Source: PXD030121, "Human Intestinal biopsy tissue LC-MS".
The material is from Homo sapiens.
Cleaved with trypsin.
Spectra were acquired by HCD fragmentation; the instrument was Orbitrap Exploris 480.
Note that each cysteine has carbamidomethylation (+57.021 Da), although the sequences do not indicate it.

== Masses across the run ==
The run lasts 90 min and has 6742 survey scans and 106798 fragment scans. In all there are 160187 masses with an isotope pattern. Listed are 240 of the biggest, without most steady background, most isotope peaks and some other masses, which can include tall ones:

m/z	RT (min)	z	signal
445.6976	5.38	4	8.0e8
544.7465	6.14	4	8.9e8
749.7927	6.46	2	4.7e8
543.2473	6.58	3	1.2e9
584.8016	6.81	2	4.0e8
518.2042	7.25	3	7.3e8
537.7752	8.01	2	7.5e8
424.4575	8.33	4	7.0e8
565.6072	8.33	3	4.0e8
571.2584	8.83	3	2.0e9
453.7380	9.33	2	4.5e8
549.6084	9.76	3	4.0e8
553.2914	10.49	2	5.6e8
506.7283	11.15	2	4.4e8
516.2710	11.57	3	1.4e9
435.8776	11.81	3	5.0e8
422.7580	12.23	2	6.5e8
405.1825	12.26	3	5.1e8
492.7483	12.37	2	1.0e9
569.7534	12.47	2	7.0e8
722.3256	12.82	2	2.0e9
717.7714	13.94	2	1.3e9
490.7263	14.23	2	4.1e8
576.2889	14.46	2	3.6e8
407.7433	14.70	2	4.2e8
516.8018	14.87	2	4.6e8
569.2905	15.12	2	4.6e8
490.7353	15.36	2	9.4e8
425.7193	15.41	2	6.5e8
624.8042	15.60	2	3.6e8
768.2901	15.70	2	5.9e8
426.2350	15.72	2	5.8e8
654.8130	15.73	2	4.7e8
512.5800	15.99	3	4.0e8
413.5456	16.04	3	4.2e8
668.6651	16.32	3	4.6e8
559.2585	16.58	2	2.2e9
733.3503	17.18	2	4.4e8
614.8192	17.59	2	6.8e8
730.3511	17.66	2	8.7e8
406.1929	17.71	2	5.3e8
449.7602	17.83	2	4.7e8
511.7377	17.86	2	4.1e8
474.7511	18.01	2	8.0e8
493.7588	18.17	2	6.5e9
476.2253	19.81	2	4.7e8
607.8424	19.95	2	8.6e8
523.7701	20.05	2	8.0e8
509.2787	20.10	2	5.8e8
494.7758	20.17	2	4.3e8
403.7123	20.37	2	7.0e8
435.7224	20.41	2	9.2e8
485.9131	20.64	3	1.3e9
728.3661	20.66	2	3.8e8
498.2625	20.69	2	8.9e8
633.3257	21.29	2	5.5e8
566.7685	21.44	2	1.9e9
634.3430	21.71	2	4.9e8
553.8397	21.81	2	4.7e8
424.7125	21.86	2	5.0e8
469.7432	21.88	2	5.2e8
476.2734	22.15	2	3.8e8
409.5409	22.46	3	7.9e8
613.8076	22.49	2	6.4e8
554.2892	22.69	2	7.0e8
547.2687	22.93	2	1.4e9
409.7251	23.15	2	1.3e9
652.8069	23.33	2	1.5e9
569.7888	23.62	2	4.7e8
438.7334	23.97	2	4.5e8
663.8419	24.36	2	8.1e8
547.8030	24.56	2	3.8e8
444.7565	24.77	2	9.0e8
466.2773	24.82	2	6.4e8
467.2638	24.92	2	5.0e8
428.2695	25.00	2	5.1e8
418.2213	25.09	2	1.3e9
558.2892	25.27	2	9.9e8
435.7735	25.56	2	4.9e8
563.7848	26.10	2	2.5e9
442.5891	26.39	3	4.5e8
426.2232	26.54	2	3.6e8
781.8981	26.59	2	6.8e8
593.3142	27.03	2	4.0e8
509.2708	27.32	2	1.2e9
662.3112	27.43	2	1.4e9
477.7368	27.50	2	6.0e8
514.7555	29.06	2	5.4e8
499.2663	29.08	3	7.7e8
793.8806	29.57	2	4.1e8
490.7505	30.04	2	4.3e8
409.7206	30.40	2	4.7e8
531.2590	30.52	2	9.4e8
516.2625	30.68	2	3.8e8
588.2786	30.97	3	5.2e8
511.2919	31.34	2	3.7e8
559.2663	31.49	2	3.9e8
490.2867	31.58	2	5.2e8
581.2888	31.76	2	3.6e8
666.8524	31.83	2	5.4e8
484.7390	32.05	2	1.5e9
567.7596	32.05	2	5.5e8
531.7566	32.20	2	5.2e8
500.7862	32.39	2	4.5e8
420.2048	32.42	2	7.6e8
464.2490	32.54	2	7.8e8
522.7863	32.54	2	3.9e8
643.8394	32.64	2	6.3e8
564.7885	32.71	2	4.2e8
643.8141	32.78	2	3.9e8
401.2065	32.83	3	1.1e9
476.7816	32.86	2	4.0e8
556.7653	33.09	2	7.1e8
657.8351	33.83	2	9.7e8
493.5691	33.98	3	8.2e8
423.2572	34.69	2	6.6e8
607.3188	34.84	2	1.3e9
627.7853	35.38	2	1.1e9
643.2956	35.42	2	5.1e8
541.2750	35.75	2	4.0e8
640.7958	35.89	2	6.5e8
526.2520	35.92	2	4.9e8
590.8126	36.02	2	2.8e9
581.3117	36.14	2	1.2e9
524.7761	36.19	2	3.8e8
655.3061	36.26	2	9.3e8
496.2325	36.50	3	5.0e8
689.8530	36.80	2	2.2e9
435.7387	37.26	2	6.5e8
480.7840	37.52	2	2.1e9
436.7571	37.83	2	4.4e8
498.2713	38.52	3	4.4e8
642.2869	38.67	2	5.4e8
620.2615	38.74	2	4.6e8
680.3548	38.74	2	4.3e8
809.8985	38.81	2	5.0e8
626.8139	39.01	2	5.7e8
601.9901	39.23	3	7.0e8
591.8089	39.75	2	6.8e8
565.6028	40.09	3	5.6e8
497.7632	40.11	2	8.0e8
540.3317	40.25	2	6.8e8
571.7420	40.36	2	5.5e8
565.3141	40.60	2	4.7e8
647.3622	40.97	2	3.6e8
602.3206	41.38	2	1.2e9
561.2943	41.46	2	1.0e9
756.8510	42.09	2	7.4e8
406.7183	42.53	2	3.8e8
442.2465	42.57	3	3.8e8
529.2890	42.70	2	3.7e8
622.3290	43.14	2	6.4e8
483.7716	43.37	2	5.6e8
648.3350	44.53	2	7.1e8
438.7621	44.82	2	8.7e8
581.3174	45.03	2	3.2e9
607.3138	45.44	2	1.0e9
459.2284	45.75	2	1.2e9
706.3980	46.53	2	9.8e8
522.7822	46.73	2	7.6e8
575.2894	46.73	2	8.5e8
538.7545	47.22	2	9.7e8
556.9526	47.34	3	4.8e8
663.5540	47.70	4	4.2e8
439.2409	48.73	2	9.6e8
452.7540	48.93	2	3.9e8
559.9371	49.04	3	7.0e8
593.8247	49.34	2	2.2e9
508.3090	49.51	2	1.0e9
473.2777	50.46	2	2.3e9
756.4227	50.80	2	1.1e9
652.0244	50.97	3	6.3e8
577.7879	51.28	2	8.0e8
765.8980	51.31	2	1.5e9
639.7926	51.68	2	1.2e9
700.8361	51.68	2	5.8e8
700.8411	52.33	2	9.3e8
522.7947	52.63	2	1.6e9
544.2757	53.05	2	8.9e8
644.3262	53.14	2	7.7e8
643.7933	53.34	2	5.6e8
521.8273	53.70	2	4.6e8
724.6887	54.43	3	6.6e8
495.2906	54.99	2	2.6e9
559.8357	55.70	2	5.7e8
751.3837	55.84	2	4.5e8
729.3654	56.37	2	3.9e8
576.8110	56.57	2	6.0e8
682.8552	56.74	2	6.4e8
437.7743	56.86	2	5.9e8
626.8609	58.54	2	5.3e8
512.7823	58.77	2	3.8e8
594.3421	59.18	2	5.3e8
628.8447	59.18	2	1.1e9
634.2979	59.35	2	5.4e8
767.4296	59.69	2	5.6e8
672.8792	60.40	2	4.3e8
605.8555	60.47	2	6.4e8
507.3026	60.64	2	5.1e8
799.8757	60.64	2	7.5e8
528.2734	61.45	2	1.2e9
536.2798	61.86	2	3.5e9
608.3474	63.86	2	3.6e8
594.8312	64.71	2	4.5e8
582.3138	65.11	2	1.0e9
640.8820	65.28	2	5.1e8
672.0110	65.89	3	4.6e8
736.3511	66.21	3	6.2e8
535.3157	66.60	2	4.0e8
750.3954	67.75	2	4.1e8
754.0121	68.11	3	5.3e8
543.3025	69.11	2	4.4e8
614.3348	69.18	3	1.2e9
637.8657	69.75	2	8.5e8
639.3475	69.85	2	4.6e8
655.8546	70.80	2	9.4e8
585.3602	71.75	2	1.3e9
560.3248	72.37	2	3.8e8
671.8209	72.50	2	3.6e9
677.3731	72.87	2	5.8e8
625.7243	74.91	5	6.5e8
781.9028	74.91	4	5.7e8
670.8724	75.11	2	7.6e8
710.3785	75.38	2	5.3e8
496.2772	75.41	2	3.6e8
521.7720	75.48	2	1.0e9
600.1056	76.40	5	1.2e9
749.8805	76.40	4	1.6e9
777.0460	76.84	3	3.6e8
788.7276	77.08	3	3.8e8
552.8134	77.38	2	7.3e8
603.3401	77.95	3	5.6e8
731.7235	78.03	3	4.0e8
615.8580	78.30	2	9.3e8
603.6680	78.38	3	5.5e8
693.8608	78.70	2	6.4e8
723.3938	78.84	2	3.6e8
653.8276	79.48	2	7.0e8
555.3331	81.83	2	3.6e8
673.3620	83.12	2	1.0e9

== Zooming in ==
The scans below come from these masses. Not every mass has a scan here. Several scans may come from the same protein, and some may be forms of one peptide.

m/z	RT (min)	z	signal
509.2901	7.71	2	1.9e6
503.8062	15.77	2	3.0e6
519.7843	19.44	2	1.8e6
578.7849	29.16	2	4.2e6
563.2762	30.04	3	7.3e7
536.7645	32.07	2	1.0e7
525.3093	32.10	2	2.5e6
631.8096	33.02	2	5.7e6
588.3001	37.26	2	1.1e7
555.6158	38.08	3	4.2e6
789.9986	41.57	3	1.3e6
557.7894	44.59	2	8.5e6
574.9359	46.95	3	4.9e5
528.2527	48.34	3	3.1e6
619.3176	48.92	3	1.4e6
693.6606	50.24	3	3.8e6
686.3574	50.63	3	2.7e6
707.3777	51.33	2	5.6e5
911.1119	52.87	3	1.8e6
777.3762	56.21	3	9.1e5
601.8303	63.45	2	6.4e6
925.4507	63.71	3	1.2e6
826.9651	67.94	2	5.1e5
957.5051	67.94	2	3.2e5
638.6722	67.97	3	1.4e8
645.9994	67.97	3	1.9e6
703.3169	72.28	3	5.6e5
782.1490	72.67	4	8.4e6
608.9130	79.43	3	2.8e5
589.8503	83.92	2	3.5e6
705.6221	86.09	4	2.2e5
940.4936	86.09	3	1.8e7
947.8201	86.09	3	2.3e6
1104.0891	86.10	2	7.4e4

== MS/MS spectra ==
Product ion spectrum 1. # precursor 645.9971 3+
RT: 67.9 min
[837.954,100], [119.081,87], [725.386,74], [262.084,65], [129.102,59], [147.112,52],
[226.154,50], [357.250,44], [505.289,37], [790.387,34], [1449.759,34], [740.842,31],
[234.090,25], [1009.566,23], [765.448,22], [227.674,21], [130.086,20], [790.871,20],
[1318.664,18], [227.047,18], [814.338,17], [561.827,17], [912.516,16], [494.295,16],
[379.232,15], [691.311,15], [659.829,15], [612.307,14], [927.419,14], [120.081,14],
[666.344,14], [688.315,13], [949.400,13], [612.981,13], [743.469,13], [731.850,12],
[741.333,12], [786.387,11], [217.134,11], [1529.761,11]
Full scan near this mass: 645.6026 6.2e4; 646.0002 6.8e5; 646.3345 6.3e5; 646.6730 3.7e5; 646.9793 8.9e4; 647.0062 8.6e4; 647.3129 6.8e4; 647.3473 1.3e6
Best candidate: no confident match

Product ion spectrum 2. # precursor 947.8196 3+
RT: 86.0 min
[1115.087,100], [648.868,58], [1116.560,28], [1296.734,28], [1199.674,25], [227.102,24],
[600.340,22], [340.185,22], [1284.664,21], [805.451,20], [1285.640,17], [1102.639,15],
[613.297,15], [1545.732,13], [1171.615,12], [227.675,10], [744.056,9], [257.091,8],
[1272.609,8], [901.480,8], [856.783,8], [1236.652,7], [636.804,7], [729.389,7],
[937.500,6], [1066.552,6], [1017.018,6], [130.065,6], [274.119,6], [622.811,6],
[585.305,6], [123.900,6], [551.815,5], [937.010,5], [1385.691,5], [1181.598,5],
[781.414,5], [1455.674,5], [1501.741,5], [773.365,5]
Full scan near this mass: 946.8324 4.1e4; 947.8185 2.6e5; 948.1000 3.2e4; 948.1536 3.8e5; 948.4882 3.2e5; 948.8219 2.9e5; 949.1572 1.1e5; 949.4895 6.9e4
Best candidate: no peptide assigned

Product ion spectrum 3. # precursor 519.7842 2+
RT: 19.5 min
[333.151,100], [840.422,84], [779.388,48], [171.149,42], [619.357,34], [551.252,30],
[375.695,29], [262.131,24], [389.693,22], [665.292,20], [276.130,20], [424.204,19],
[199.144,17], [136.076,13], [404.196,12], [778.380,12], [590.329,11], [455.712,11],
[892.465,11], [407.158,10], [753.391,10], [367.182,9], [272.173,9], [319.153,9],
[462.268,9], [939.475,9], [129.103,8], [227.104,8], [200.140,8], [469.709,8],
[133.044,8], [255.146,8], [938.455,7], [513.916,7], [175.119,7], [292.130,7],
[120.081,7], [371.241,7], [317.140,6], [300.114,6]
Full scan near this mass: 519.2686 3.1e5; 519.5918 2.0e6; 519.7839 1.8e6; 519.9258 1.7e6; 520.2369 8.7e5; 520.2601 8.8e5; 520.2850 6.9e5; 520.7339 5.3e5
Best candidate: VVSYQLSSR
Posterior probability: 0.99
Marked peaks: 175.119 -> y1 +R, 462.268 -> y4 +LSS, 590.329 -> y5 +Q, 753.391 -> y6 +Y, 840.422 -> y7 +S, 199.144 -> b2 +VV, 171.149 -> a2, 136.076 -> Imm-Y

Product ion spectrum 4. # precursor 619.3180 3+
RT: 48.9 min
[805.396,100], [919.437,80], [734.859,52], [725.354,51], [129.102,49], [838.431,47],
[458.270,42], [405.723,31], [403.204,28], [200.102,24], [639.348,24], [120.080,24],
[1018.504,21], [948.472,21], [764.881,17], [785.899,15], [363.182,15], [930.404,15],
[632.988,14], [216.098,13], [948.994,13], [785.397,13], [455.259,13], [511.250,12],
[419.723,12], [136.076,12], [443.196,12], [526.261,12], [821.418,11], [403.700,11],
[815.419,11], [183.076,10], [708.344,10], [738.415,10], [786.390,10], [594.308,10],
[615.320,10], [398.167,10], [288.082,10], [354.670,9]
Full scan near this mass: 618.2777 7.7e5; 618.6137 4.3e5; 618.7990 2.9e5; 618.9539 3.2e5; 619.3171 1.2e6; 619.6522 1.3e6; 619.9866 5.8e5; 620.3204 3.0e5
Best candidate: AQKPN[Deamidated]GQLVNPNNFWK
Posterior probability: 0.95
Marked peaks: 594.308 -> y4, 708.344 -> y5 +N, 354.670 -> y5++, 805.396 -> y6 +P, 403.204 -> y6++, 919.437 -> y7 +N, 1018.504 -> y8 +V, 764.881 -> y13++, 200.102 -> b2 +AQ, 725.354 -> b7, 363.182 -> b7++, 838.431 -> b8 +L, 419.723 -> b8++, 129.102 -> y1-H2O, 183.076 -> b2-NH3, 821.418 -> b8-NH3, 398.167 -> PN[Deamidated]GQ internal, 455.259 -> QLVN internal, 511.250 -> PN[Deamidated]GQL internal, 120.080 -> Imm-F

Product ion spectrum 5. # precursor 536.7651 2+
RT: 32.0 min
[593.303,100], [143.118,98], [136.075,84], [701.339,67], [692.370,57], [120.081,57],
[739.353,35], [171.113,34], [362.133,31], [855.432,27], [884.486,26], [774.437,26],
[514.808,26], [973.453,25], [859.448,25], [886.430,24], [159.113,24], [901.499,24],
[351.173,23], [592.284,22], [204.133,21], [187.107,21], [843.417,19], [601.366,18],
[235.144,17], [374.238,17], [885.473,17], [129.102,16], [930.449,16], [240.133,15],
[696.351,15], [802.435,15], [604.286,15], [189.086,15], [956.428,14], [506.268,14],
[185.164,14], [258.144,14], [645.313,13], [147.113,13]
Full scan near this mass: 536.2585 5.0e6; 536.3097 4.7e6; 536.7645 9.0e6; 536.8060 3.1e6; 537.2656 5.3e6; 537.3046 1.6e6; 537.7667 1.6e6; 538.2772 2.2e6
Best candidate: VSFFCK[Carbamyl]NK
Posterior probability: 0.90
Marked peaks: 147.113 -> y1 +K, 592.284 -> y4 +CK[Carbamyl]N, 739.353 -> y5 +F, 886.430 -> y6 +F, 973.453 -> y7 +S, 187.107 -> b2 +VS, 129.102 -> y1-H2O, 956.428 -> y7-NH3, 159.113 -> a2, 120.081 -> Imm-F

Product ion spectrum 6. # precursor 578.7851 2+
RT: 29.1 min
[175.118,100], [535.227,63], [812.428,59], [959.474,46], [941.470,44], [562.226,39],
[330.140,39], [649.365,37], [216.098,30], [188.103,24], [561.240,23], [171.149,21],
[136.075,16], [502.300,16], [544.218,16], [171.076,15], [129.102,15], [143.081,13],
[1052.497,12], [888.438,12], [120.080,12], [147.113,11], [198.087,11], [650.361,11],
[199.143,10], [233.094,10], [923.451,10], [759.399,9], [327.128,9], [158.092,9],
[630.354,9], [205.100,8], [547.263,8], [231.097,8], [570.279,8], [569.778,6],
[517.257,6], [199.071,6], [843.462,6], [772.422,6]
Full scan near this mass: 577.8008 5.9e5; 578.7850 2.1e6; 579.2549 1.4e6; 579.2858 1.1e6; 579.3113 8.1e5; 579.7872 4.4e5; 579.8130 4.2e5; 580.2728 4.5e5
Best candidate: NTEYFNQLK
Posterior probability: 0.99
Marked peaks: 147.113 -> y1 +K, 502.300 -> y4 +NQL, 649.365 -> y5 +F, 812.428 -> y6 +Y, 941.470 -> y7 +E, 216.098 -> b2 +NT, 129.102 -> y1-H2O, 198.087 -> b2-H2O, 199.071 -> b2-NH3, 327.128 -> b3-H2O, 188.103 -> a2, 569.778 -> precursor-H2O++, 120.080 -> Imm-F, 136.075 -> Imm-Y, 570.279 -> precursor-H2O++ isotope

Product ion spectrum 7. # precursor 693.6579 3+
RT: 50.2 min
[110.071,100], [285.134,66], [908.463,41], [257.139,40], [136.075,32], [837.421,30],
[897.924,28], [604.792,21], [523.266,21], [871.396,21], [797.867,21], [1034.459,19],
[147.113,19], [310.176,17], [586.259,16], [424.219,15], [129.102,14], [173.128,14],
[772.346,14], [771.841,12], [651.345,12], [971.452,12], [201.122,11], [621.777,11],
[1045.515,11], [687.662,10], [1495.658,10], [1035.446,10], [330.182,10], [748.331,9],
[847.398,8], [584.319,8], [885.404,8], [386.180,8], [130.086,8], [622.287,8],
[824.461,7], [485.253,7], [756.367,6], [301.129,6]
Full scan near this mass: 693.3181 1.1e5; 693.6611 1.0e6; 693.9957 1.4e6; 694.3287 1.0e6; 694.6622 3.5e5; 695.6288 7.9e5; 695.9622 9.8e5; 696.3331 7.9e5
Best candidate: HFTVVGDDYHAWNINYK
Posterior probability: 0.99
Marked peaks: 147.113 -> y1 +K, 310.176 -> y2 +Y, 424.219 -> y3 +N, 651.345 -> y5 +NI, 837.421 -> y6 +W, 908.463 -> y7 +A, 1045.515 -> y8 +H, 523.266 -> y8++, 604.792 -> y9++ +Y, 1495.658 -> y12 +GDD, 748.331 -> y12++, 797.867 -> y13++ +V, 847.398 -> y14++ +V, 897.924 -> y15++ +T, 971.452 -> y16++ +F, 285.134 -> b2 +HF, 386.180 -> b3 +T, 485.253 -> b4 +V, 584.319 -> b5 +V, 756.367 -> b7 +GD, 871.396 -> b8 +D, 1034.459 -> b9 +Y, 586.259 -> b10++ +H, 621.777 -> b11++ +A, 771.841 -> b13++ +WN, 885.404 -> b15++ +IN, 129.102 -> y1-H2O, 130.086 -> y1-NH3, 257.139 -> a2, 687.662 -> precursor-H2O+++, 173.128 -> TV-CO internal, 201.122 -> TV internal, 301.129 -> YH internal, 110.071 -> Imm-H, 136.075 -> Imm-Y, 772.346 -> b13++ isotope

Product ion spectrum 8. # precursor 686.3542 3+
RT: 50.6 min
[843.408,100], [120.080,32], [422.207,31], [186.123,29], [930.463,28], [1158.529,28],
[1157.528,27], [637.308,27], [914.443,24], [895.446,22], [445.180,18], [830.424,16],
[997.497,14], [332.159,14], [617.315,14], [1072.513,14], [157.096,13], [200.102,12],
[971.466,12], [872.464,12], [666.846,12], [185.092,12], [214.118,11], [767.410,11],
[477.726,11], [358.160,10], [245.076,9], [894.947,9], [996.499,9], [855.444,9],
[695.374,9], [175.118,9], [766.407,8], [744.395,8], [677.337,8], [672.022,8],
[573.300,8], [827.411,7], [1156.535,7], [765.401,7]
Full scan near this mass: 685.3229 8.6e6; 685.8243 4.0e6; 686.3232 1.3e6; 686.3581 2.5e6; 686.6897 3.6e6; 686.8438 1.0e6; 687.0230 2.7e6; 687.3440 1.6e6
Best candidate: SPFLQK[Carbamyl]QLTQPETHFGR
Posterior probability: 0.90
Marked peaks: 175.118 -> y1 +R, 617.315 -> y5, 843.408 -> y7 +PE, 422.207 -> y7++, 971.466 -> y8 +Q, 1072.513 -> y9 +T, 185.092 -> b2 +SP, 332.159 -> b3 +F, 573.300 -> b5 +LQ, 744.395 -> b6 +K[Carbamyl], 872.464 -> b7 +Q, 477.726 -> y8-NH3++, 157.096 -> a2, 120.080 -> Imm-F

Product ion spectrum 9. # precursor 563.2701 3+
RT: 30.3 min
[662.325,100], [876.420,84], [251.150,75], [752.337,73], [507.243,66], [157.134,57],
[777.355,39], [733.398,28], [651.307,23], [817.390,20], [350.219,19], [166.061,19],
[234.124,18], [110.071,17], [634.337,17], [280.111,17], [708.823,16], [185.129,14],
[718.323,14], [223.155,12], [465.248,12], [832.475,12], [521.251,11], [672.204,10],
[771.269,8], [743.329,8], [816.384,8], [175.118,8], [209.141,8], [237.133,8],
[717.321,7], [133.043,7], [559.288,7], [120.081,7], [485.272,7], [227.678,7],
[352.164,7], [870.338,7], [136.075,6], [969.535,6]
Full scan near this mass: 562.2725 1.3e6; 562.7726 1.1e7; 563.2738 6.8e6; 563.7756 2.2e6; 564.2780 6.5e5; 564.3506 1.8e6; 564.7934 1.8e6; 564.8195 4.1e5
Best candidate: ALSDCGDHVVIMNTR
Posterior probability: 0.99
Marked peaks: 175.118 -> y1 +R, 521.251 -> y4 +MNT, 634.337 -> y5 +I, 733.398 -> y6 +V, 832.475 -> y7 +V, 969.535 -> y8 +H, 485.272 -> y8++, 651.307 -> y11++ +CGD, 708.823 -> y12++ +D, 752.337 -> y13++ +S, 185.129 -> b2 +AL, 743.329 -> y13-H2O++, 157.134 -> a2, 352.164 -> DHV internal, 110.071 -> Imm-H, 133.043 -> Imm-C(cam)

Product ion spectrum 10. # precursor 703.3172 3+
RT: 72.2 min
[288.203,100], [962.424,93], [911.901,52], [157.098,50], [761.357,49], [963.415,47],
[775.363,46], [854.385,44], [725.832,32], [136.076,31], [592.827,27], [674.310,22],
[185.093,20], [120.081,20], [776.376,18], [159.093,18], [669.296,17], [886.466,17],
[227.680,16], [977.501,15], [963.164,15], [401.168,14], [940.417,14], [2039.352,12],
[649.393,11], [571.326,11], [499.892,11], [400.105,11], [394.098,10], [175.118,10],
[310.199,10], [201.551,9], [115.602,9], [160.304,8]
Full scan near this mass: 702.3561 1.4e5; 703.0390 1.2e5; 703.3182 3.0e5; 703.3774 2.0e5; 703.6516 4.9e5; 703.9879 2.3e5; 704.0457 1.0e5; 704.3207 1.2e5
Best candidate: SPTDWALFTYEGNSNDIR with a sodium ion in place of a proton (+21.982 Da); the site is not settled
Posterior probability: 0.90
Marked peaks: 175.118 -> y1 +R, 288.203 -> y2 +I, 775.363 -> y7, 669.296 -> y11++, 725.832 -> y12++ +L, 761.357 -> y13++ +A, 854.385 -> y14++ +W, 911.901 -> y15++ +D, 962.424 -> y16++ +T, 185.093 -> b2 +SP, 401.168 -> b4 +TD, 157.098 -> a2, 120.081 -> Imm-F, 136.076 -> Imm-Y, 159.093 -> Imm-W

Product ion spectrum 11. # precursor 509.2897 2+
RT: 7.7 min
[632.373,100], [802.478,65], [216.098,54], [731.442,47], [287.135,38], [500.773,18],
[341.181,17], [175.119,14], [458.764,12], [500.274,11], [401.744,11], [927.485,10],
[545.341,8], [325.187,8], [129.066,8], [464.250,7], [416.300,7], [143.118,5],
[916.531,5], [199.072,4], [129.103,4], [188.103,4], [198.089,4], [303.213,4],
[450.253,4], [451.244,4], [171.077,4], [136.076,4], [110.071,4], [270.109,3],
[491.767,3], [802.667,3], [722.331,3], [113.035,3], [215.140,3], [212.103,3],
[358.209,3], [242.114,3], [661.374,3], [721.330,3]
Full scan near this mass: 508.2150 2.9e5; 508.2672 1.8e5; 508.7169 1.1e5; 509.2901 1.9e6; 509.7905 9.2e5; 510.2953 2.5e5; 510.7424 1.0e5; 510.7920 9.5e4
Best candidate: TNAVSEIKR
Posterior probability: 0.99
Marked peaks: 175.119 -> y1 +R, 303.213 -> y2 +K, 416.300 -> y3 +I, 545.341 -> y4 +E, 632.373 -> y5 +S, 731.442 -> y6 +V, 802.478 -> y7 +A, 401.744 -> y7++, 458.764 -> y8++ +N, 216.098 -> b2 +TN, 287.135 -> b3 +A, 450.253 -> y8-NH3++, 198.089 -> b2-H2O, 199.072 -> b2-NH3, 270.109 -> b3-NH3, 188.103 -> a2, 500.773 -> precursor-NH3++

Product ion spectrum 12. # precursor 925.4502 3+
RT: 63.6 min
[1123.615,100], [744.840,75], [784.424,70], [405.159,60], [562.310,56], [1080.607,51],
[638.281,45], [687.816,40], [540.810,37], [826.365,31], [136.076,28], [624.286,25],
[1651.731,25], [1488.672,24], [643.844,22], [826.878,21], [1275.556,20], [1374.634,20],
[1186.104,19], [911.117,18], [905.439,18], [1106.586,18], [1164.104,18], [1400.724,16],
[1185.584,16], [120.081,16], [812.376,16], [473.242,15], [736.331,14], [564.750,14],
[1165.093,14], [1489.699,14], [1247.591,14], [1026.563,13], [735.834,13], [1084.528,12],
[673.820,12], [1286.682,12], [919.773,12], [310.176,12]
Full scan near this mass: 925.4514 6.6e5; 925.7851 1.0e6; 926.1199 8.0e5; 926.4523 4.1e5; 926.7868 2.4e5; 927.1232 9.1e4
Best candidate: CPFPSRPDNGFVNYPAK[Carbamyl]PTLYYK
Posterior probability: 0.40
Alternative assignments: something unlisted, probability 0.60
Marked peaks: 310.176 -> y2 +YK, 473.242 -> y3 +Y, 784.424 -> y6 +PTL, 1026.563 -> y8 +AK[Carbamyl], 1123.615 -> y9 +P, 562.310 -> y9++, 1286.682 -> y10 +Y, 643.844 -> y10++, 1400.724 -> y11 +N, 1185.584 -> y20++, 405.159 -> b3 +CPF, 564.750 -> b10++, 1275.556 -> b11 +F, 638.281 -> b11++, 1374.634 -> b12 +V, 687.816 -> b12++, 1488.672 -> b13 +N, 744.840 -> b13++, 1651.731 -> b14 +Y, 826.365 -> b14++, 1106.586 -> y9-NH3, 735.834 -> b13-H2O++, 736.331 -> b13-NH3++, 919.773 -> precursor-NH3+++, 120.081 -> Imm-F, 136.076 -> Imm-Y

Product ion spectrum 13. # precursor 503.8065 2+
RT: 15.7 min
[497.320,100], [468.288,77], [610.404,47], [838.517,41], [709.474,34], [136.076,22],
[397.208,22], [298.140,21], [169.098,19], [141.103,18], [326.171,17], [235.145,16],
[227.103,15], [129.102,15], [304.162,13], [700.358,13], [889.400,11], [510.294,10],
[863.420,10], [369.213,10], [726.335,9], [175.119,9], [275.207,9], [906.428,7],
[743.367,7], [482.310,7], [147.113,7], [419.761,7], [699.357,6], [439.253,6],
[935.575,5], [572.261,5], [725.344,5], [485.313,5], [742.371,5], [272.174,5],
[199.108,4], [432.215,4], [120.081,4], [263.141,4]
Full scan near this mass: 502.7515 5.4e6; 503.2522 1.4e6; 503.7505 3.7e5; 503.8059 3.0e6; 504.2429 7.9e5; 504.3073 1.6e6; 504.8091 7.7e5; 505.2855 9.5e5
Best candidate: APEVLPKPR
Posterior probability: 0.99
Marked peaks: 175.119 -> y1 +R, 272.174 -> y2 +P, 497.320 -> y4 +PK, 610.404 -> y5 +L, 709.474 -> y6 +V, 838.517 -> y7 +E, 419.761 -> y7++, 935.575 -> y8 +P, 468.288 -> y8++, 169.098 -> b2 +AP, 298.140 -> b3 +E, 397.208 -> b4 +V, 510.294 -> b5 +L, 141.103 -> a2, 369.213 -> a4, 199.108 -> PE-CO internal, 227.103 -> PE internal, 326.171 -> PEV internal, 439.253 -> PEVL internal

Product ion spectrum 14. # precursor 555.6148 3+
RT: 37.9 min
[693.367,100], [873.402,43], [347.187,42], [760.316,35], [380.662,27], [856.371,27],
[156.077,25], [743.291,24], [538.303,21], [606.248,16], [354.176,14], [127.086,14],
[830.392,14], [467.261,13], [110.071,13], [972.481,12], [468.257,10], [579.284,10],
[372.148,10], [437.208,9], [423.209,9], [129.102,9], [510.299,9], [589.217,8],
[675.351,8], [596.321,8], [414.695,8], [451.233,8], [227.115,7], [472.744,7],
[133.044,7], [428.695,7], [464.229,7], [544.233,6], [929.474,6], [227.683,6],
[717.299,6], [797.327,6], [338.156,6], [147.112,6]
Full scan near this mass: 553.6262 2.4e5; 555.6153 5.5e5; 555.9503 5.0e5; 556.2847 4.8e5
Best candidate: CGAHYK[Carbamyl]LVPQQLAH
Posterior probability: 0.90
Marked peaks: 156.077 -> y1 +H, 227.115 -> y2 +A, 468.257 -> y4 +QL, 596.321 -> y5 +Q, 693.367 -> y6 +P, 347.187 -> y6++, 589.217 -> b5, 760.316 -> b6 +K[Carbamyl], 380.662 -> b6++, 873.402 -> b7 +L, 437.208 -> b7++, 972.481 -> b8 +V, 451.233 -> y4-NH3, 579.284 -> y5-NH3, 743.291 -> b6-NH3, 372.148 -> b6-NH3++, 856.371 -> b7-NH3, 428.695 -> b7-NH3++, 133.044 -> a1, 354.176 -> PQQ internal, 467.261 -> PQQL internal, 110.071 -> Imm-H

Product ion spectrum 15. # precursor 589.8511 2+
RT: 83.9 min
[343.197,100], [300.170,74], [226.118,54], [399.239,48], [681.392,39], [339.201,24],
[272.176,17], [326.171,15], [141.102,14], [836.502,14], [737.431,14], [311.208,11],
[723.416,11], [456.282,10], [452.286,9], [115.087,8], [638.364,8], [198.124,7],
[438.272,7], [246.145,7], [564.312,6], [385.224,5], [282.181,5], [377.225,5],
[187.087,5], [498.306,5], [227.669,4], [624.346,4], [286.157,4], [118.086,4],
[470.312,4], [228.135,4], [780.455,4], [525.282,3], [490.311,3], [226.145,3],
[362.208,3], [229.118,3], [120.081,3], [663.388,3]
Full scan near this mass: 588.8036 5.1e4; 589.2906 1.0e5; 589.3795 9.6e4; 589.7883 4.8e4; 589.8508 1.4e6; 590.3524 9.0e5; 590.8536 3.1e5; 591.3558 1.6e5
Best candidate: LWVVPGALPQV
Posterior probability: 0.99
Marked peaks: 118.086 -> y1 +V, 246.145 -> y2 +Q, 343.197 -> y3 +P, 456.282 -> y4 +L, 681.392 -> y7 +PGA, 780.455 -> y8 +V, 300.170 -> b2 +LW, 399.239 -> b3 +V, 498.306 -> b4 +V, 723.416 -> b7 +PGA, 836.502 -> b8 +L, 228.135 -> y2-H2O, 229.118 -> y2-NH3, 326.171 -> y3-NH3, 438.272 -> y4-H2O, 272.176 -> a2, 470.312 -> a4, 198.124 -> PQ-CO internal, 226.118 -> PQ internal, 282.181 -> ALP internal, 286.157 -> WV internal, 339.201 -> LPQ internal, 385.224 -> WVV internal, 564.312 -> PGALPQ internal

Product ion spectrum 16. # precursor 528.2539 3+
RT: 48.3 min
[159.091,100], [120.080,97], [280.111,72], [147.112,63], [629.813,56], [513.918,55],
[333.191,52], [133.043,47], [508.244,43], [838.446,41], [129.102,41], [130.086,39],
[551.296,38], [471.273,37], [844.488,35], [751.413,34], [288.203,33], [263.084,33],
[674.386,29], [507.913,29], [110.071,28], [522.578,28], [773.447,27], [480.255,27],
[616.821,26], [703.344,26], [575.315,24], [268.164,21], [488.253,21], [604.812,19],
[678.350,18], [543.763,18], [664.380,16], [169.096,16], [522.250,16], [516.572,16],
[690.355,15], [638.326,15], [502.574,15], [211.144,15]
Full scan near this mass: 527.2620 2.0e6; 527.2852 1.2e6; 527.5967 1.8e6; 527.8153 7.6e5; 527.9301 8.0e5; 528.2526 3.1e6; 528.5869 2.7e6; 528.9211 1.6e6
Best candidate: CFK[Carbamyl]EHSSLAFWK
Posterior probability: 0.80
Alternative assignments: [Carbamyl]-CFKEHSSLAFWK, probability 0.05
The site of the modification is ambiguous.
Marked peaks, taking the likeliest candidate: 147.112 -> y1 +K, 333.191 -> y2 +W, 480.255 -> y3 +F, 551.296 -> y4 +A, 664.380 -> y5 +L, 751.413 -> y6 +S, 838.446 -> y7 +S, 488.253 -> y8++ +H, 638.326 -> y10++ +K[Carbamyl]E, 129.102 -> y1-H2O, 130.086 -> y1-NH3, 629.813 -> y10-NH3++, 703.344 -> y11-NH3++, 133.043 -> a1, 280.111 -> a2, 522.250 -> precursor-H2O+++, 522.578 -> precursor-NH3+++, 110.071 -> Imm-H, 120.080 -> Imm-F, 159.091 -> Imm-W

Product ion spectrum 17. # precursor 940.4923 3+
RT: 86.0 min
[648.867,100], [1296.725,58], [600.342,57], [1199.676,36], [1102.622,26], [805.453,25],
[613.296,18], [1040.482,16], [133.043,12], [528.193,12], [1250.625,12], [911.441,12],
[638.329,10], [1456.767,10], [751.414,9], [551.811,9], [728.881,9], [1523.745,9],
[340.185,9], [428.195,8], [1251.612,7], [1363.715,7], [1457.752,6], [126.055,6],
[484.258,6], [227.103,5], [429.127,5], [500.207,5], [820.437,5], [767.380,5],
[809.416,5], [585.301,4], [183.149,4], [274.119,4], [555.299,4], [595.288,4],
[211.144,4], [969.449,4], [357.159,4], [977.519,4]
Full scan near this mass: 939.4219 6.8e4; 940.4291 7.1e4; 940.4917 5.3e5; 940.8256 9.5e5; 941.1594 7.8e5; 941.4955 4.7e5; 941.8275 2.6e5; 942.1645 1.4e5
Best candidate: WSPELPVCAPIICPPPSIPTFATLR
Posterior probability: 0.99
Marked peaks: 805.453 -> y7, 1102.622 -> y10 +PSI, 551.811 -> y10++, 1199.676 -> y11 +P, 600.342 -> y11++, 1296.725 -> y12 +P, 648.867 -> y12++, 1456.767 -> y13 +C, 728.881 -> y13++, 274.119 -> b2 +WS, 500.207 -> b4 +PE, 613.296 -> b5 +L, 809.416 -> b7 +PV, 969.449 -> b8 +C, 1040.482 -> b9 +A, 1250.625 -> b11 +PI, 1363.715 -> b12 +I, 1523.745 -> b13 +C, 595.288 -> b5-H2O, 585.301 -> a5, 183.149 -> LP-CO internal, 211.144 -> LP internal, 227.103 -> PE internal, 340.185 -> PEL internal, 357.159 -> PVC internal, 428.195 -> PVCA internal, 484.258 -> PIIC internal, 638.329 -> PVCAPI internal, 133.043 -> Imm-C(cam)

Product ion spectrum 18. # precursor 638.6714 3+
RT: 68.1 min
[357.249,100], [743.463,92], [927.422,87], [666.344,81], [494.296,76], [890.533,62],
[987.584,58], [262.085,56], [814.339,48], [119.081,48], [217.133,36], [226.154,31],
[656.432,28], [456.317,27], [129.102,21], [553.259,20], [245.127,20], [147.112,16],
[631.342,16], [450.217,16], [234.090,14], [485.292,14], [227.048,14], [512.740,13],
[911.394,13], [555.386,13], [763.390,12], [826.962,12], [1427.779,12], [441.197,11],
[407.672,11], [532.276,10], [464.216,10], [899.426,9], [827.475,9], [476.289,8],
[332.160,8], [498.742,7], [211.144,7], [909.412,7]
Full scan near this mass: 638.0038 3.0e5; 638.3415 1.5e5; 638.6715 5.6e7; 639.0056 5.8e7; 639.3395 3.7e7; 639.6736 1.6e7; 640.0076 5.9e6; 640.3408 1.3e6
Best candidate: TCPKPDDLPFSTVVPLK
Posterior probability: 0.99
Marked peaks: 147.112 -> y1 +K, 357.249 -> y3 +PL, 456.317 -> y4 +V, 555.386 -> y5 +V, 656.432 -> y6 +T, 743.463 -> y7 +S, 890.533 -> y8 +F, 987.584 -> y9 +P, 494.296 -> y9++, 1427.779 -> y13, 826.962 -> y15++ +PK, 262.085 -> b2 +TC, 814.339 -> b7, 407.672 -> b7++, 927.422 -> b8 +L, 464.216 -> b8++, 512.740 -> b9++ +P, 129.102 -> y1-H2O, 485.292 -> y9-H2O++, 909.412 -> b8-H2O, 234.090 -> a2, 899.426 -> a8, 211.144 -> LP internal, 217.133 -> PF-CO internal, 226.154 -> PK internal, 245.127 -> PF internal, 332.160 -> PFS internal, 441.197 -> PDDL internal, 532.276 -> PFSTV internal, 553.259 -> PKPDD internal, 631.342 -> PFSTVV internal, 666.344 -> PKPDDL internal

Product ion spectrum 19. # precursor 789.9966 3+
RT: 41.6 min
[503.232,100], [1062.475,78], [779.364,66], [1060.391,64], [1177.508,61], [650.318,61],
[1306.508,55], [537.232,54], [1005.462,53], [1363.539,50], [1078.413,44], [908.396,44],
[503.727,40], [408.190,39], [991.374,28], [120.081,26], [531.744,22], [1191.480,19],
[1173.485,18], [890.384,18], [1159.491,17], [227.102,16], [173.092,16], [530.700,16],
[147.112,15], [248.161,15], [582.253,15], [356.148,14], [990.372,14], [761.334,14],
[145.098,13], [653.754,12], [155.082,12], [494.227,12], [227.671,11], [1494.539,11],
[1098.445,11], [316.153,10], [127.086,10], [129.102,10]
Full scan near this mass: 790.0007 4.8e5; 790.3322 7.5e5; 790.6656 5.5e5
Best candidate: ATFGCHD[Dehydrated]GYSLDGPEEIECTK
Posterior probability: 0.75
Alternative assignments: ATFGCHDGYS[Dehydrated]LDGPEEIECTK, probability 0.05; something unlisted, probability 0.20
The site of the modification is ambiguous.
Marked peaks, taking the likeliest candidate: 147.112 -> y1 +K, 248.161 -> y2 +T, 408.190 -> y3 +C, 537.232 -> y4 +E, 650.318 -> y5 +I, 779.364 -> y6 +E, 908.396 -> y7 +E, 1005.462 -> y8 +P, 503.232 -> y8++, 1062.475 -> y9 +G, 531.744 -> y9++, 1177.508 -> y10 +D, 1098.445 -> y19++, 173.092 -> b2 +AT, 991.374 -> b9, 1078.413 -> b10 +S, 1191.480 -> b11 +L, 1306.508 -> b12 +D, 653.754 -> b12++, 1363.539 -> b13 +G, 129.102 -> y1-H2O, 890.384 -> y7-H2O, 494.227 -> y8-H2O++, 1159.491 -> y10-H2O, 155.082 -> b2-H2O, 1060.391 -> b10-H2O, 530.700 -> b10-H2O++, 1173.485 -> b11-H2O, 145.098 -> a2, 227.102 -> PE internal, 356.148 -> PEE internal, 120.081 -> Imm-F

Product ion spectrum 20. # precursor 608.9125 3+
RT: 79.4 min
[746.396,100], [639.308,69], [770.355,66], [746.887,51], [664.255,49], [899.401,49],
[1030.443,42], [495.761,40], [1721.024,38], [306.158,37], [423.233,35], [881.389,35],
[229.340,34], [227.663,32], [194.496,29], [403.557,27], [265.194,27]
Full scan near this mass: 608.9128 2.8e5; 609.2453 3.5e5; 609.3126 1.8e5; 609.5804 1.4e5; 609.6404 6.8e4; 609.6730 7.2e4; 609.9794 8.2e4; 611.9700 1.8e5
Best candidate: QMCMIMMEMTDFTR
Posterior probability: 0.90
Marked peaks: 423.233 -> y3 +FTR, 639.308 -> y5 +TD, 770.355 -> y6 +M, 899.401 -> y7 +E, 1030.443 -> y8 +M, 664.255 -> b5, 881.389 -> y7-H2O

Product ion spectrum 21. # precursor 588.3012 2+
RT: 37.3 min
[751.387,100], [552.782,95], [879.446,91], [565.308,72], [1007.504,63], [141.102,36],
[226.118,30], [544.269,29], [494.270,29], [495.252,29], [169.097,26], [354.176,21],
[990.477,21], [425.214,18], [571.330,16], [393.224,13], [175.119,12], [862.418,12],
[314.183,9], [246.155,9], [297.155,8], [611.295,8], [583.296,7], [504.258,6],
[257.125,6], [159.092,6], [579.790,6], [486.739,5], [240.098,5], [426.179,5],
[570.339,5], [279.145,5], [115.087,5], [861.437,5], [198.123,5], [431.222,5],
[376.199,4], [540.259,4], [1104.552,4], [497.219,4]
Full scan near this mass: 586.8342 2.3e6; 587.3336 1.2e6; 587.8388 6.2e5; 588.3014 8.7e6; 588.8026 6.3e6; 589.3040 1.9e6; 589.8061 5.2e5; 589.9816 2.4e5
Best candidate: APQQWATFAR
Posterior probability: 0.99
Marked peaks: 175.119 -> y1 +R, 246.155 -> y2 +A, 393.224 -> y3 +F, 494.270 -> y4 +T, 565.308 -> y5 +A, 751.387 -> y6 +W, 376.199 -> y6++, 879.446 -> y7 +Q, 1007.504 -> y8 +Q, 504.258 -> y8++, 1104.552 -> y9 +P, 552.782 -> y9++, 169.097 -> b2 +AP, 297.155 -> b3 +Q, 425.214 -> b4 +Q, 611.295 -> b5 +W, 861.437 -> y7-H2O, 862.418 -> y7-NH3, 431.222 -> y7-H2O++, 990.477 -> y8-NH3, 495.252 -> y8-H2O++, 544.269 -> y9-NH3++, 279.145 -> b3-H2O, 141.102 -> a2, 583.296 -> a5, 579.790 -> precursor-NH3++, 198.123 -> PQ-CO internal, 226.118 -> PQ internal, 257.125 -> QQ internal, 354.176 -> PQQ internal, 540.259 -> PQQW internal, 159.092 -> Imm-W

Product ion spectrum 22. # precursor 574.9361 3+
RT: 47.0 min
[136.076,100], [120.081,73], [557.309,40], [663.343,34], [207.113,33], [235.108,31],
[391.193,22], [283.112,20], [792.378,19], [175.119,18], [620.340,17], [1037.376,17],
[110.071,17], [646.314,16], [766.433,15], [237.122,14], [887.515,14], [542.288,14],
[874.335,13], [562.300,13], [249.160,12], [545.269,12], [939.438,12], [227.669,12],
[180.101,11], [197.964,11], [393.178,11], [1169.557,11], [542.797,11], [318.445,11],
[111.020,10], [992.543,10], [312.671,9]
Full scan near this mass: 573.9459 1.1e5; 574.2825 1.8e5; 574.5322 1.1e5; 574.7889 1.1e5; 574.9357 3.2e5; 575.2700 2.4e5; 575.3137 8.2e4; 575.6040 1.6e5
Best candidate: YALYDASFETK[Carbamyl]ESR
Posterior probability: 0.90
Marked peaks: 175.119 -> y1 +R, 391.193 -> y3 +ES, 562.300 -> y4 +K[Carbamyl], 663.343 -> y5 +T, 792.378 -> y6 +E, 939.438 -> y7 +F, 235.108 -> b2 +YA, 545.269 -> y4-NH3, 646.314 -> y5-NH3, 207.113 -> a2, 120.081 -> Imm-F, 136.076 -> Imm-Y

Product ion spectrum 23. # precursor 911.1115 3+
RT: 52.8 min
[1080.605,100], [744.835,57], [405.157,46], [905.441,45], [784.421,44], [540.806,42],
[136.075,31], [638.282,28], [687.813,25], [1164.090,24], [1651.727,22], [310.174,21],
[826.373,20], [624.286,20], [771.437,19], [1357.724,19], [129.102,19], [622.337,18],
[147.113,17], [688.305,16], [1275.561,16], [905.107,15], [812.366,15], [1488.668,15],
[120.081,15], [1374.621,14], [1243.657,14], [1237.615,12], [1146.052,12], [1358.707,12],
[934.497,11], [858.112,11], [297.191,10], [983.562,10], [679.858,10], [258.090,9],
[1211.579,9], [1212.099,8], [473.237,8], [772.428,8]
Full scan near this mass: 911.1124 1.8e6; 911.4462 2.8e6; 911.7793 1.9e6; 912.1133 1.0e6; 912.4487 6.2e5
Best candidate: CPFPSRPDNGFVNYPAKPTLYYK
Posterior probability: 0.98
Marked peaks: 147.113 -> y1 +K, 310.174 -> y2 +Y, 473.237 -> y3 +Y, 784.421 -> y6 +PTL, 983.562 -> y8 +AK, 1080.605 -> y9 +P, 540.806 -> y9++, 1243.657 -> y10 +Y, 622.337 -> y10++, 1357.724 -> y11 +N, 1164.090 -> y20++, 1237.615 -> y21++ +F, 258.090 -> b2 +CP, 405.157 -> b3 +F, 1275.561 -> b11, 638.282 -> b11++, 1374.621 -> b12 +V, 687.813 -> b12++, 1488.668 -> b13 +N, 744.835 -> b13++, 1651.727 -> b14 +Y, 826.373 -> b14++, 1211.579 -> b21++, 129.102 -> y1-H2O, 905.107 -> precursor-H2O+++, 905.441 -> precursor-NH3+++, 297.191 -> PAK internal, 120.081 -> Imm-F, 136.075 -> Imm-Y

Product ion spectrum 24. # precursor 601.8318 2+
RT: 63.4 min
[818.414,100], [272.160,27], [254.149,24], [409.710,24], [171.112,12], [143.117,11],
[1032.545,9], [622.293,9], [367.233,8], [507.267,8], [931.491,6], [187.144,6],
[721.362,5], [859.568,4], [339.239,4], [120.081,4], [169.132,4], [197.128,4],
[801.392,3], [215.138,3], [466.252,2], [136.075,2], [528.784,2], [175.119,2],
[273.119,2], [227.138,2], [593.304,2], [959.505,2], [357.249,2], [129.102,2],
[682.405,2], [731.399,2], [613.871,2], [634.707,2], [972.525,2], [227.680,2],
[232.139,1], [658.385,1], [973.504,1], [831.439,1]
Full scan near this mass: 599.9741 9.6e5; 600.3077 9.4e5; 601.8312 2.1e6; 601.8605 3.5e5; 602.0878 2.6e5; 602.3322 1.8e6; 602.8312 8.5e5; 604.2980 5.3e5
Best candidate: ASLLGCPFLPK
Posterior probability: 0.85
Alternative assignments: something unlisted, probability 0.15
Marked peaks: 357.249 -> y3 +LPK, 818.414 -> y7, 409.710 -> y7++, 931.491 -> y8 +L, 466.252 -> y8++, 272.160 -> b3 +ASL, 959.505 -> b9, 129.102 -> y1-H2O, 227.138 -> y2-NH3, 801.392 -> y7-NH3, 254.149 -> b3-H2O, 367.233 -> b4-H2O, 593.304 -> precursor-NH3++, 143.117 -> LG-CO internal, 171.112 -> LG internal, 120.081 -> Imm-F

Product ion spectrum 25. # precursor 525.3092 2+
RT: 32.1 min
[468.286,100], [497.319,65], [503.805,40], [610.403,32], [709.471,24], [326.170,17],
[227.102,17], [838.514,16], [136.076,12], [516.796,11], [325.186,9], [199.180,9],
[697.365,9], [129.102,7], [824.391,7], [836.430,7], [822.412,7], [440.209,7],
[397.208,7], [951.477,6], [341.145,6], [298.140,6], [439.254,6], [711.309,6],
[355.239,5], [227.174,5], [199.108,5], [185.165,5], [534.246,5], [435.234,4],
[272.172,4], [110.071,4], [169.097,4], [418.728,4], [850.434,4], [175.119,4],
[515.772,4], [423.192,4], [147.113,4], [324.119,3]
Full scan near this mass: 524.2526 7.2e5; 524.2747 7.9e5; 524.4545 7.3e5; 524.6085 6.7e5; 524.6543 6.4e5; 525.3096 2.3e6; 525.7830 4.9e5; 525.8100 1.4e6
Compared with scan 13, this peptide measures about 43.01 Da heavier. Recurring here: scan 13's y1, y2, y4, y5, y6, y7 and y8++. Moved by the same mass: that scan's b3 to 341.145, b4 to 440.209.
Best candidate: [Carbamyl]-APEVLPKPR
Posterior probability: 0.85
Alternative assignments: something unlisted, probability 0.15
Marked peaks: 175.119 -> y1 +R, 272.172 -> y2 +P, 497.319 -> y4 +PK, 610.403 -> y5 +L, 709.471 -> y6 +V, 355.239 -> y6++, 838.514 -> y7 +E, 468.286 -> y8++ +P, 341.145 -> b3 +[Carbamyl]-APE, 440.209 -> b4 +V, 516.796 -> precursor-NH3++, 199.108 -> PE-CO internal, 227.102 -> PE internal, 326.170 -> PEV internal, 439.254 -> PEVL internal

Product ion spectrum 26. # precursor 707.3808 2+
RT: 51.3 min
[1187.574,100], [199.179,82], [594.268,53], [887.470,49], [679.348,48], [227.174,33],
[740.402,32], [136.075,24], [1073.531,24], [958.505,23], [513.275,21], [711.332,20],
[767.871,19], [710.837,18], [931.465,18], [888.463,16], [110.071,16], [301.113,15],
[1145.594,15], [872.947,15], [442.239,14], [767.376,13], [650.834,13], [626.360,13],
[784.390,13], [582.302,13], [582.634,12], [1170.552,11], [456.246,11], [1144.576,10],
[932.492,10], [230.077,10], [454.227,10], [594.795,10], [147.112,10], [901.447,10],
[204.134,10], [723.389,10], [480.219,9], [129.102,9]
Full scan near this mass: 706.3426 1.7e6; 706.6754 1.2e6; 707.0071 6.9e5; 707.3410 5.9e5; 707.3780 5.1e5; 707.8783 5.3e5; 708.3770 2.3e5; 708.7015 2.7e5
Best candidate: IINDAFNLASAHK
Posterior probability: 0.99
Marked peaks: 147.112 -> y1 +K, 442.239 -> y4 +SAH, 513.275 -> y5 +A, 626.360 -> y6 +L, 740.402 -> y7 +N, 887.470 -> y8 +F, 958.505 -> y9 +A, 1073.531 -> y10 +D, 1187.574 -> y11 +N, 650.834 -> y12++ +I, 227.174 -> b2 +II, 456.246 -> b4 +ND, 129.102 -> y1-H2O, 1170.552 -> y11-NH3, 199.179 -> a2, 230.077 -> ND internal, 301.113 -> NDA internal, 110.071 -> Imm-H

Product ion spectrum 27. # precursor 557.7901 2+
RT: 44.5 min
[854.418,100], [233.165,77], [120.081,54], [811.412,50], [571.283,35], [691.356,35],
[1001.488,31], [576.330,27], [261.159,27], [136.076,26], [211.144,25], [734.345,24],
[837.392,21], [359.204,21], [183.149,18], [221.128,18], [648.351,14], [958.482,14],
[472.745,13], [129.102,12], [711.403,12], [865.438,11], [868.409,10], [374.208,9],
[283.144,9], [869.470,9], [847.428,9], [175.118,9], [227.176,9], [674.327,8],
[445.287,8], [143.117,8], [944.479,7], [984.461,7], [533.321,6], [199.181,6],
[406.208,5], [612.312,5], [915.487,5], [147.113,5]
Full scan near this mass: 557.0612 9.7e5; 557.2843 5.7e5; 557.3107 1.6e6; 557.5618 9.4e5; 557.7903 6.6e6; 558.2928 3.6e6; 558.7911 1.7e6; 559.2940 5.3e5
Best candidate: IFYDMK[Carbamyl]VR
Posterior probability: 0.90
Marked peaks: 175.118 -> y1 +R, 445.287 -> y3 +K[Carbamyl]V, 576.330 -> y4 +M, 691.356 -> y5 +D, 854.418 -> y6 +Y, 1001.488 -> y7 +F, 261.159 -> b2 +IF, 674.327 -> y5-NH3, 837.392 -> y6-NH3, 984.461 -> y7-NH3, 406.208 -> b3-H2O, 233.165 -> a2, 120.081 -> Imm-F, 136.076 -> Imm-Y

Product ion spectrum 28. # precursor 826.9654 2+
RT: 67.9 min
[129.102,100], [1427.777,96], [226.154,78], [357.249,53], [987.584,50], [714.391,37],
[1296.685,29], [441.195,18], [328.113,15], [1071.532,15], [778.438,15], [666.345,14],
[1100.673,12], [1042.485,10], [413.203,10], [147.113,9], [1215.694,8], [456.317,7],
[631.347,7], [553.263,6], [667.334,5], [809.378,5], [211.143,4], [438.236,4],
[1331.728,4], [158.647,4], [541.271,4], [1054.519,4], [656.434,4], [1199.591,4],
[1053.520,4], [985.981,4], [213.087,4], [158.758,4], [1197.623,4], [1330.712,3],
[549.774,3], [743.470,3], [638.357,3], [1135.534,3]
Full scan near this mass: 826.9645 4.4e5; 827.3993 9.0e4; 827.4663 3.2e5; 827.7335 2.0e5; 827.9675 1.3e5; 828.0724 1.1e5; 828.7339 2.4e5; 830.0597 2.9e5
Relative to scan 18, this peptide measures about 261.08 Da lighter. Shared peaks include scan 18's y1, y3, y4, y6, y7, y9 and y13. Shifted by that mass: scan 18's b7 to 553.263 (b5 here), b8 to 666.345 (b6 here).
Best candidate: PKPDDLPFSTVVPLK
Posterior probability: 0.99
Marked peaks: 147.113 -> y1 +K, 357.249 -> y3 +PL, 456.317 -> y4 +V, 656.434 -> y6 +TV, 743.470 -> y7 +S, 987.584 -> y9 +PF, 1100.673 -> y10 +L, 1215.694 -> y11 +D, 1330.712 -> y12 +D, 1427.777 -> y13 +P, 714.391 -> y13++, 778.438 -> y14++ +K, 226.154 -> b2 +PK, 438.236 -> b4 +PD, 553.263 -> b5 +D, 666.345 -> b6 +L, 549.774 -> b10++, 1197.623 -> b11 +V, 1296.685 -> b12 +V, 129.102 -> y1-H2O, 541.271 -> b10-NH3++, 211.143 -> LP internal, 213.087 -> PD internal, 328.113 -> PDD internal, 441.195 -> PDDL internal, 631.347 -> PFSTVV internal

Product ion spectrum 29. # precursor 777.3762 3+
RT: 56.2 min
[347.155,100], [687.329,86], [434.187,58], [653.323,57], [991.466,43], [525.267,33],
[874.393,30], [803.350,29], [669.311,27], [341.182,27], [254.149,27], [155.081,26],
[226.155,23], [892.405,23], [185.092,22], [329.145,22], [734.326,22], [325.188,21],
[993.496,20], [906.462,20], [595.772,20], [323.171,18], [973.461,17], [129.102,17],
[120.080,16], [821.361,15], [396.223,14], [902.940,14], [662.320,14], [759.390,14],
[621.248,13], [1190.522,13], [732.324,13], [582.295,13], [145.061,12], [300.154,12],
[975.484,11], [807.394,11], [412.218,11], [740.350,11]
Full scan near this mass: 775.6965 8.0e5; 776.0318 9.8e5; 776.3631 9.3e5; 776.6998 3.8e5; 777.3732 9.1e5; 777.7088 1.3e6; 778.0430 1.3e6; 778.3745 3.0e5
Best candidate: IADYEAASAVPGVAAEQPGVSPSGS
Posterior probability: 0.90
Marked peaks: 347.155 -> y4, 434.187 -> y5 +S, 687.329 -> y8 +PGV, 300.154 -> b3 +IAD, 734.326 -> b7, 821.361 -> b8 +S, 892.405 -> b9 +A, 991.466 -> b10 +V, 145.061 -> y2-H2O, 329.145 -> y4-H2O, 669.311 -> y8-H2O, 803.350 -> b8-H2O, 874.393 -> b9-H2O, 973.461 -> b10-H2O, 155.081 -> PG internal, 185.092 -> SP internal, 254.149 -> VPG internal, 325.188 -> AVPG internal, 341.182 -> PGVS internal, 396.223 -> PGVAA internal, 525.267 -> PGVAAE internal

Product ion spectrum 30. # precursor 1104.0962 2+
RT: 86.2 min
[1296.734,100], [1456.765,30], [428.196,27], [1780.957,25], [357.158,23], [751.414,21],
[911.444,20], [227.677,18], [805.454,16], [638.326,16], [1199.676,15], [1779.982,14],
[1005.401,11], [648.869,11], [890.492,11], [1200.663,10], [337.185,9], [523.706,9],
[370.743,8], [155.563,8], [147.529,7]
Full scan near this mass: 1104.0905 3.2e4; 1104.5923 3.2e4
Compared with scan 17, the neutral mass is about 612.28 Da lighter. The two peak together, so the shorter may have broken off the longer in the ion source. The peaks in common include scan 17's y7, y11, y12, y12++ and y13. Moved by the same mass: that scan's b9 to 428.196 (b4 here).
Best candidate: PVCAPIICPPPSIPTFATLR
Posterior probability: 0.90
Marked peaks: 805.454 -> y7, 1199.676 -> y11, 1296.734 -> y12 +P, 648.869 -> y12++, 1456.765 -> y13 +C, 1779.982 -> y16 +PII, 890.492 -> y16++, 357.158 -> b3 +PVC, 428.196 -> b4 +A, 638.326 -> b6 +PI, 751.414 -> b7 +I, 911.444 -> b8 +C

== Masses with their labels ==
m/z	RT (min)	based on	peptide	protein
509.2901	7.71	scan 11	TNAVSEIKR	DBNL
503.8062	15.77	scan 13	APEVLPKPR	COX6C
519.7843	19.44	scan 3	VVSYQLSSR	CCL24
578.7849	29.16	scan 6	NTEYFNQLK	NT5C3A
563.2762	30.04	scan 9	ALSDCGDHVVIMNTR	MRPL13
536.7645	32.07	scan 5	VSFFCK[Carbamyl]NK	APOH
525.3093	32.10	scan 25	[Carbamyl]-APEVLPKPR	COX6C
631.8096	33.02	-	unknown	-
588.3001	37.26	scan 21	APQQWATFAR	MRPL13
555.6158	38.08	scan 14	CGAHYK[Carbamyl]LVPQQLAH	COX5B
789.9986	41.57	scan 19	ATFGCHD[Dehydrated]GYSLDGPEEIECTK (uncertain)	APOH, if the peptide is right
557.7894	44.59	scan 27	IFYDMK[Carbamyl]VR	DSTN
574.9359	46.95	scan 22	YALYDASFETK[Carbamyl]ESR	DSTN
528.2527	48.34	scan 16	CFK[Carbamyl]EHSSLAFWK (site uncertain)	APOH
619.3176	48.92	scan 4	AQKPN[Deamidated]GQLVNPNNFWK	B3GNT7
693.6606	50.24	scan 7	HFTVVGDDYHAWNINYK	HVCN1
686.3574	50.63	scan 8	SPFLQK[Carbamyl]QLTQPETHFGR	DBNL
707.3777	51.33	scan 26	IINDAFNLASAHK	ANPEP
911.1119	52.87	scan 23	CPFPSRPDNGFVNYPAKPTLYYK	APOH
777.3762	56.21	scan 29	IADYEAASAVPGVAAEQPGVSPSGS	TIMM10B
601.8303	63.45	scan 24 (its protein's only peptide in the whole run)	ASLLGCPFLPK	PRICKLE1 (rests on one peptide)
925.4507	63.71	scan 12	CPFPSRPDNGFVNYPAK[Carbamyl]PTLYYK (only a guess)	APOH, if the peptide is right
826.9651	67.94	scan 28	PKPDDLPFSTVVPLK	APOH
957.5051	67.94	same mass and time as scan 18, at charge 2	TCPKPDDLPFSTVVPLK	APOH
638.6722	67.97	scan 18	TCPKPDDLPFSTVVPLK	APOH
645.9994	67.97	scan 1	unknown	-
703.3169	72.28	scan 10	SPTDWALFTYEGNSNDIR with a sodium ion in place of a proton (+21.982 Da) (unlocalised)	DBNL
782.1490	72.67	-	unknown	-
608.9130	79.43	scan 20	QMCMIMMEMTDFTR	CTNNA1 (or a close relative)
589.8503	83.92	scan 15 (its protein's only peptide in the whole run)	LWVVPGALPQV	GPR15LG (rests on one peptide)
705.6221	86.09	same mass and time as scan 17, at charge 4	WSPELPVCAPIICPPPSIPTFATLR	APOH
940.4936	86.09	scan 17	WSPELPVCAPIICPPPSIPTFATLR	APOH
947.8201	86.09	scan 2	unknown	-
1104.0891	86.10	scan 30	PVCAPIICPPPSIPTFATLR	APOH

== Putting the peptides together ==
- Scans 5, 16, 17, 18, 23, 28 and 30: 7 peptides of Beta-2-glycoprotein 1 (APOH, P02749). These scans cover residues 22-38, 130-154, 205-227, 296-303 and 325-336 of its 345 residues. Scans 12 and 19 may belong here too.
- Scans 8, 10 and 11: 3 peptides of Drebrin-like protein (DBNL, Q9UJU6). These scans cover residues 24-41, 165-173 and 283-299 of its 430 residues.
- Scans 9 and 21: 2 peptides of Large ribosomal subunit protein uL13m (MRPL13, Q9BYD1). These scans cover residues 7-16 and 49-63 of its 178 residues.
- Scans 22 and 27: 2 peptides of Destrin (DSTN, P60981). These scans cover residues 14-21 and 82-95 of its 165 residues.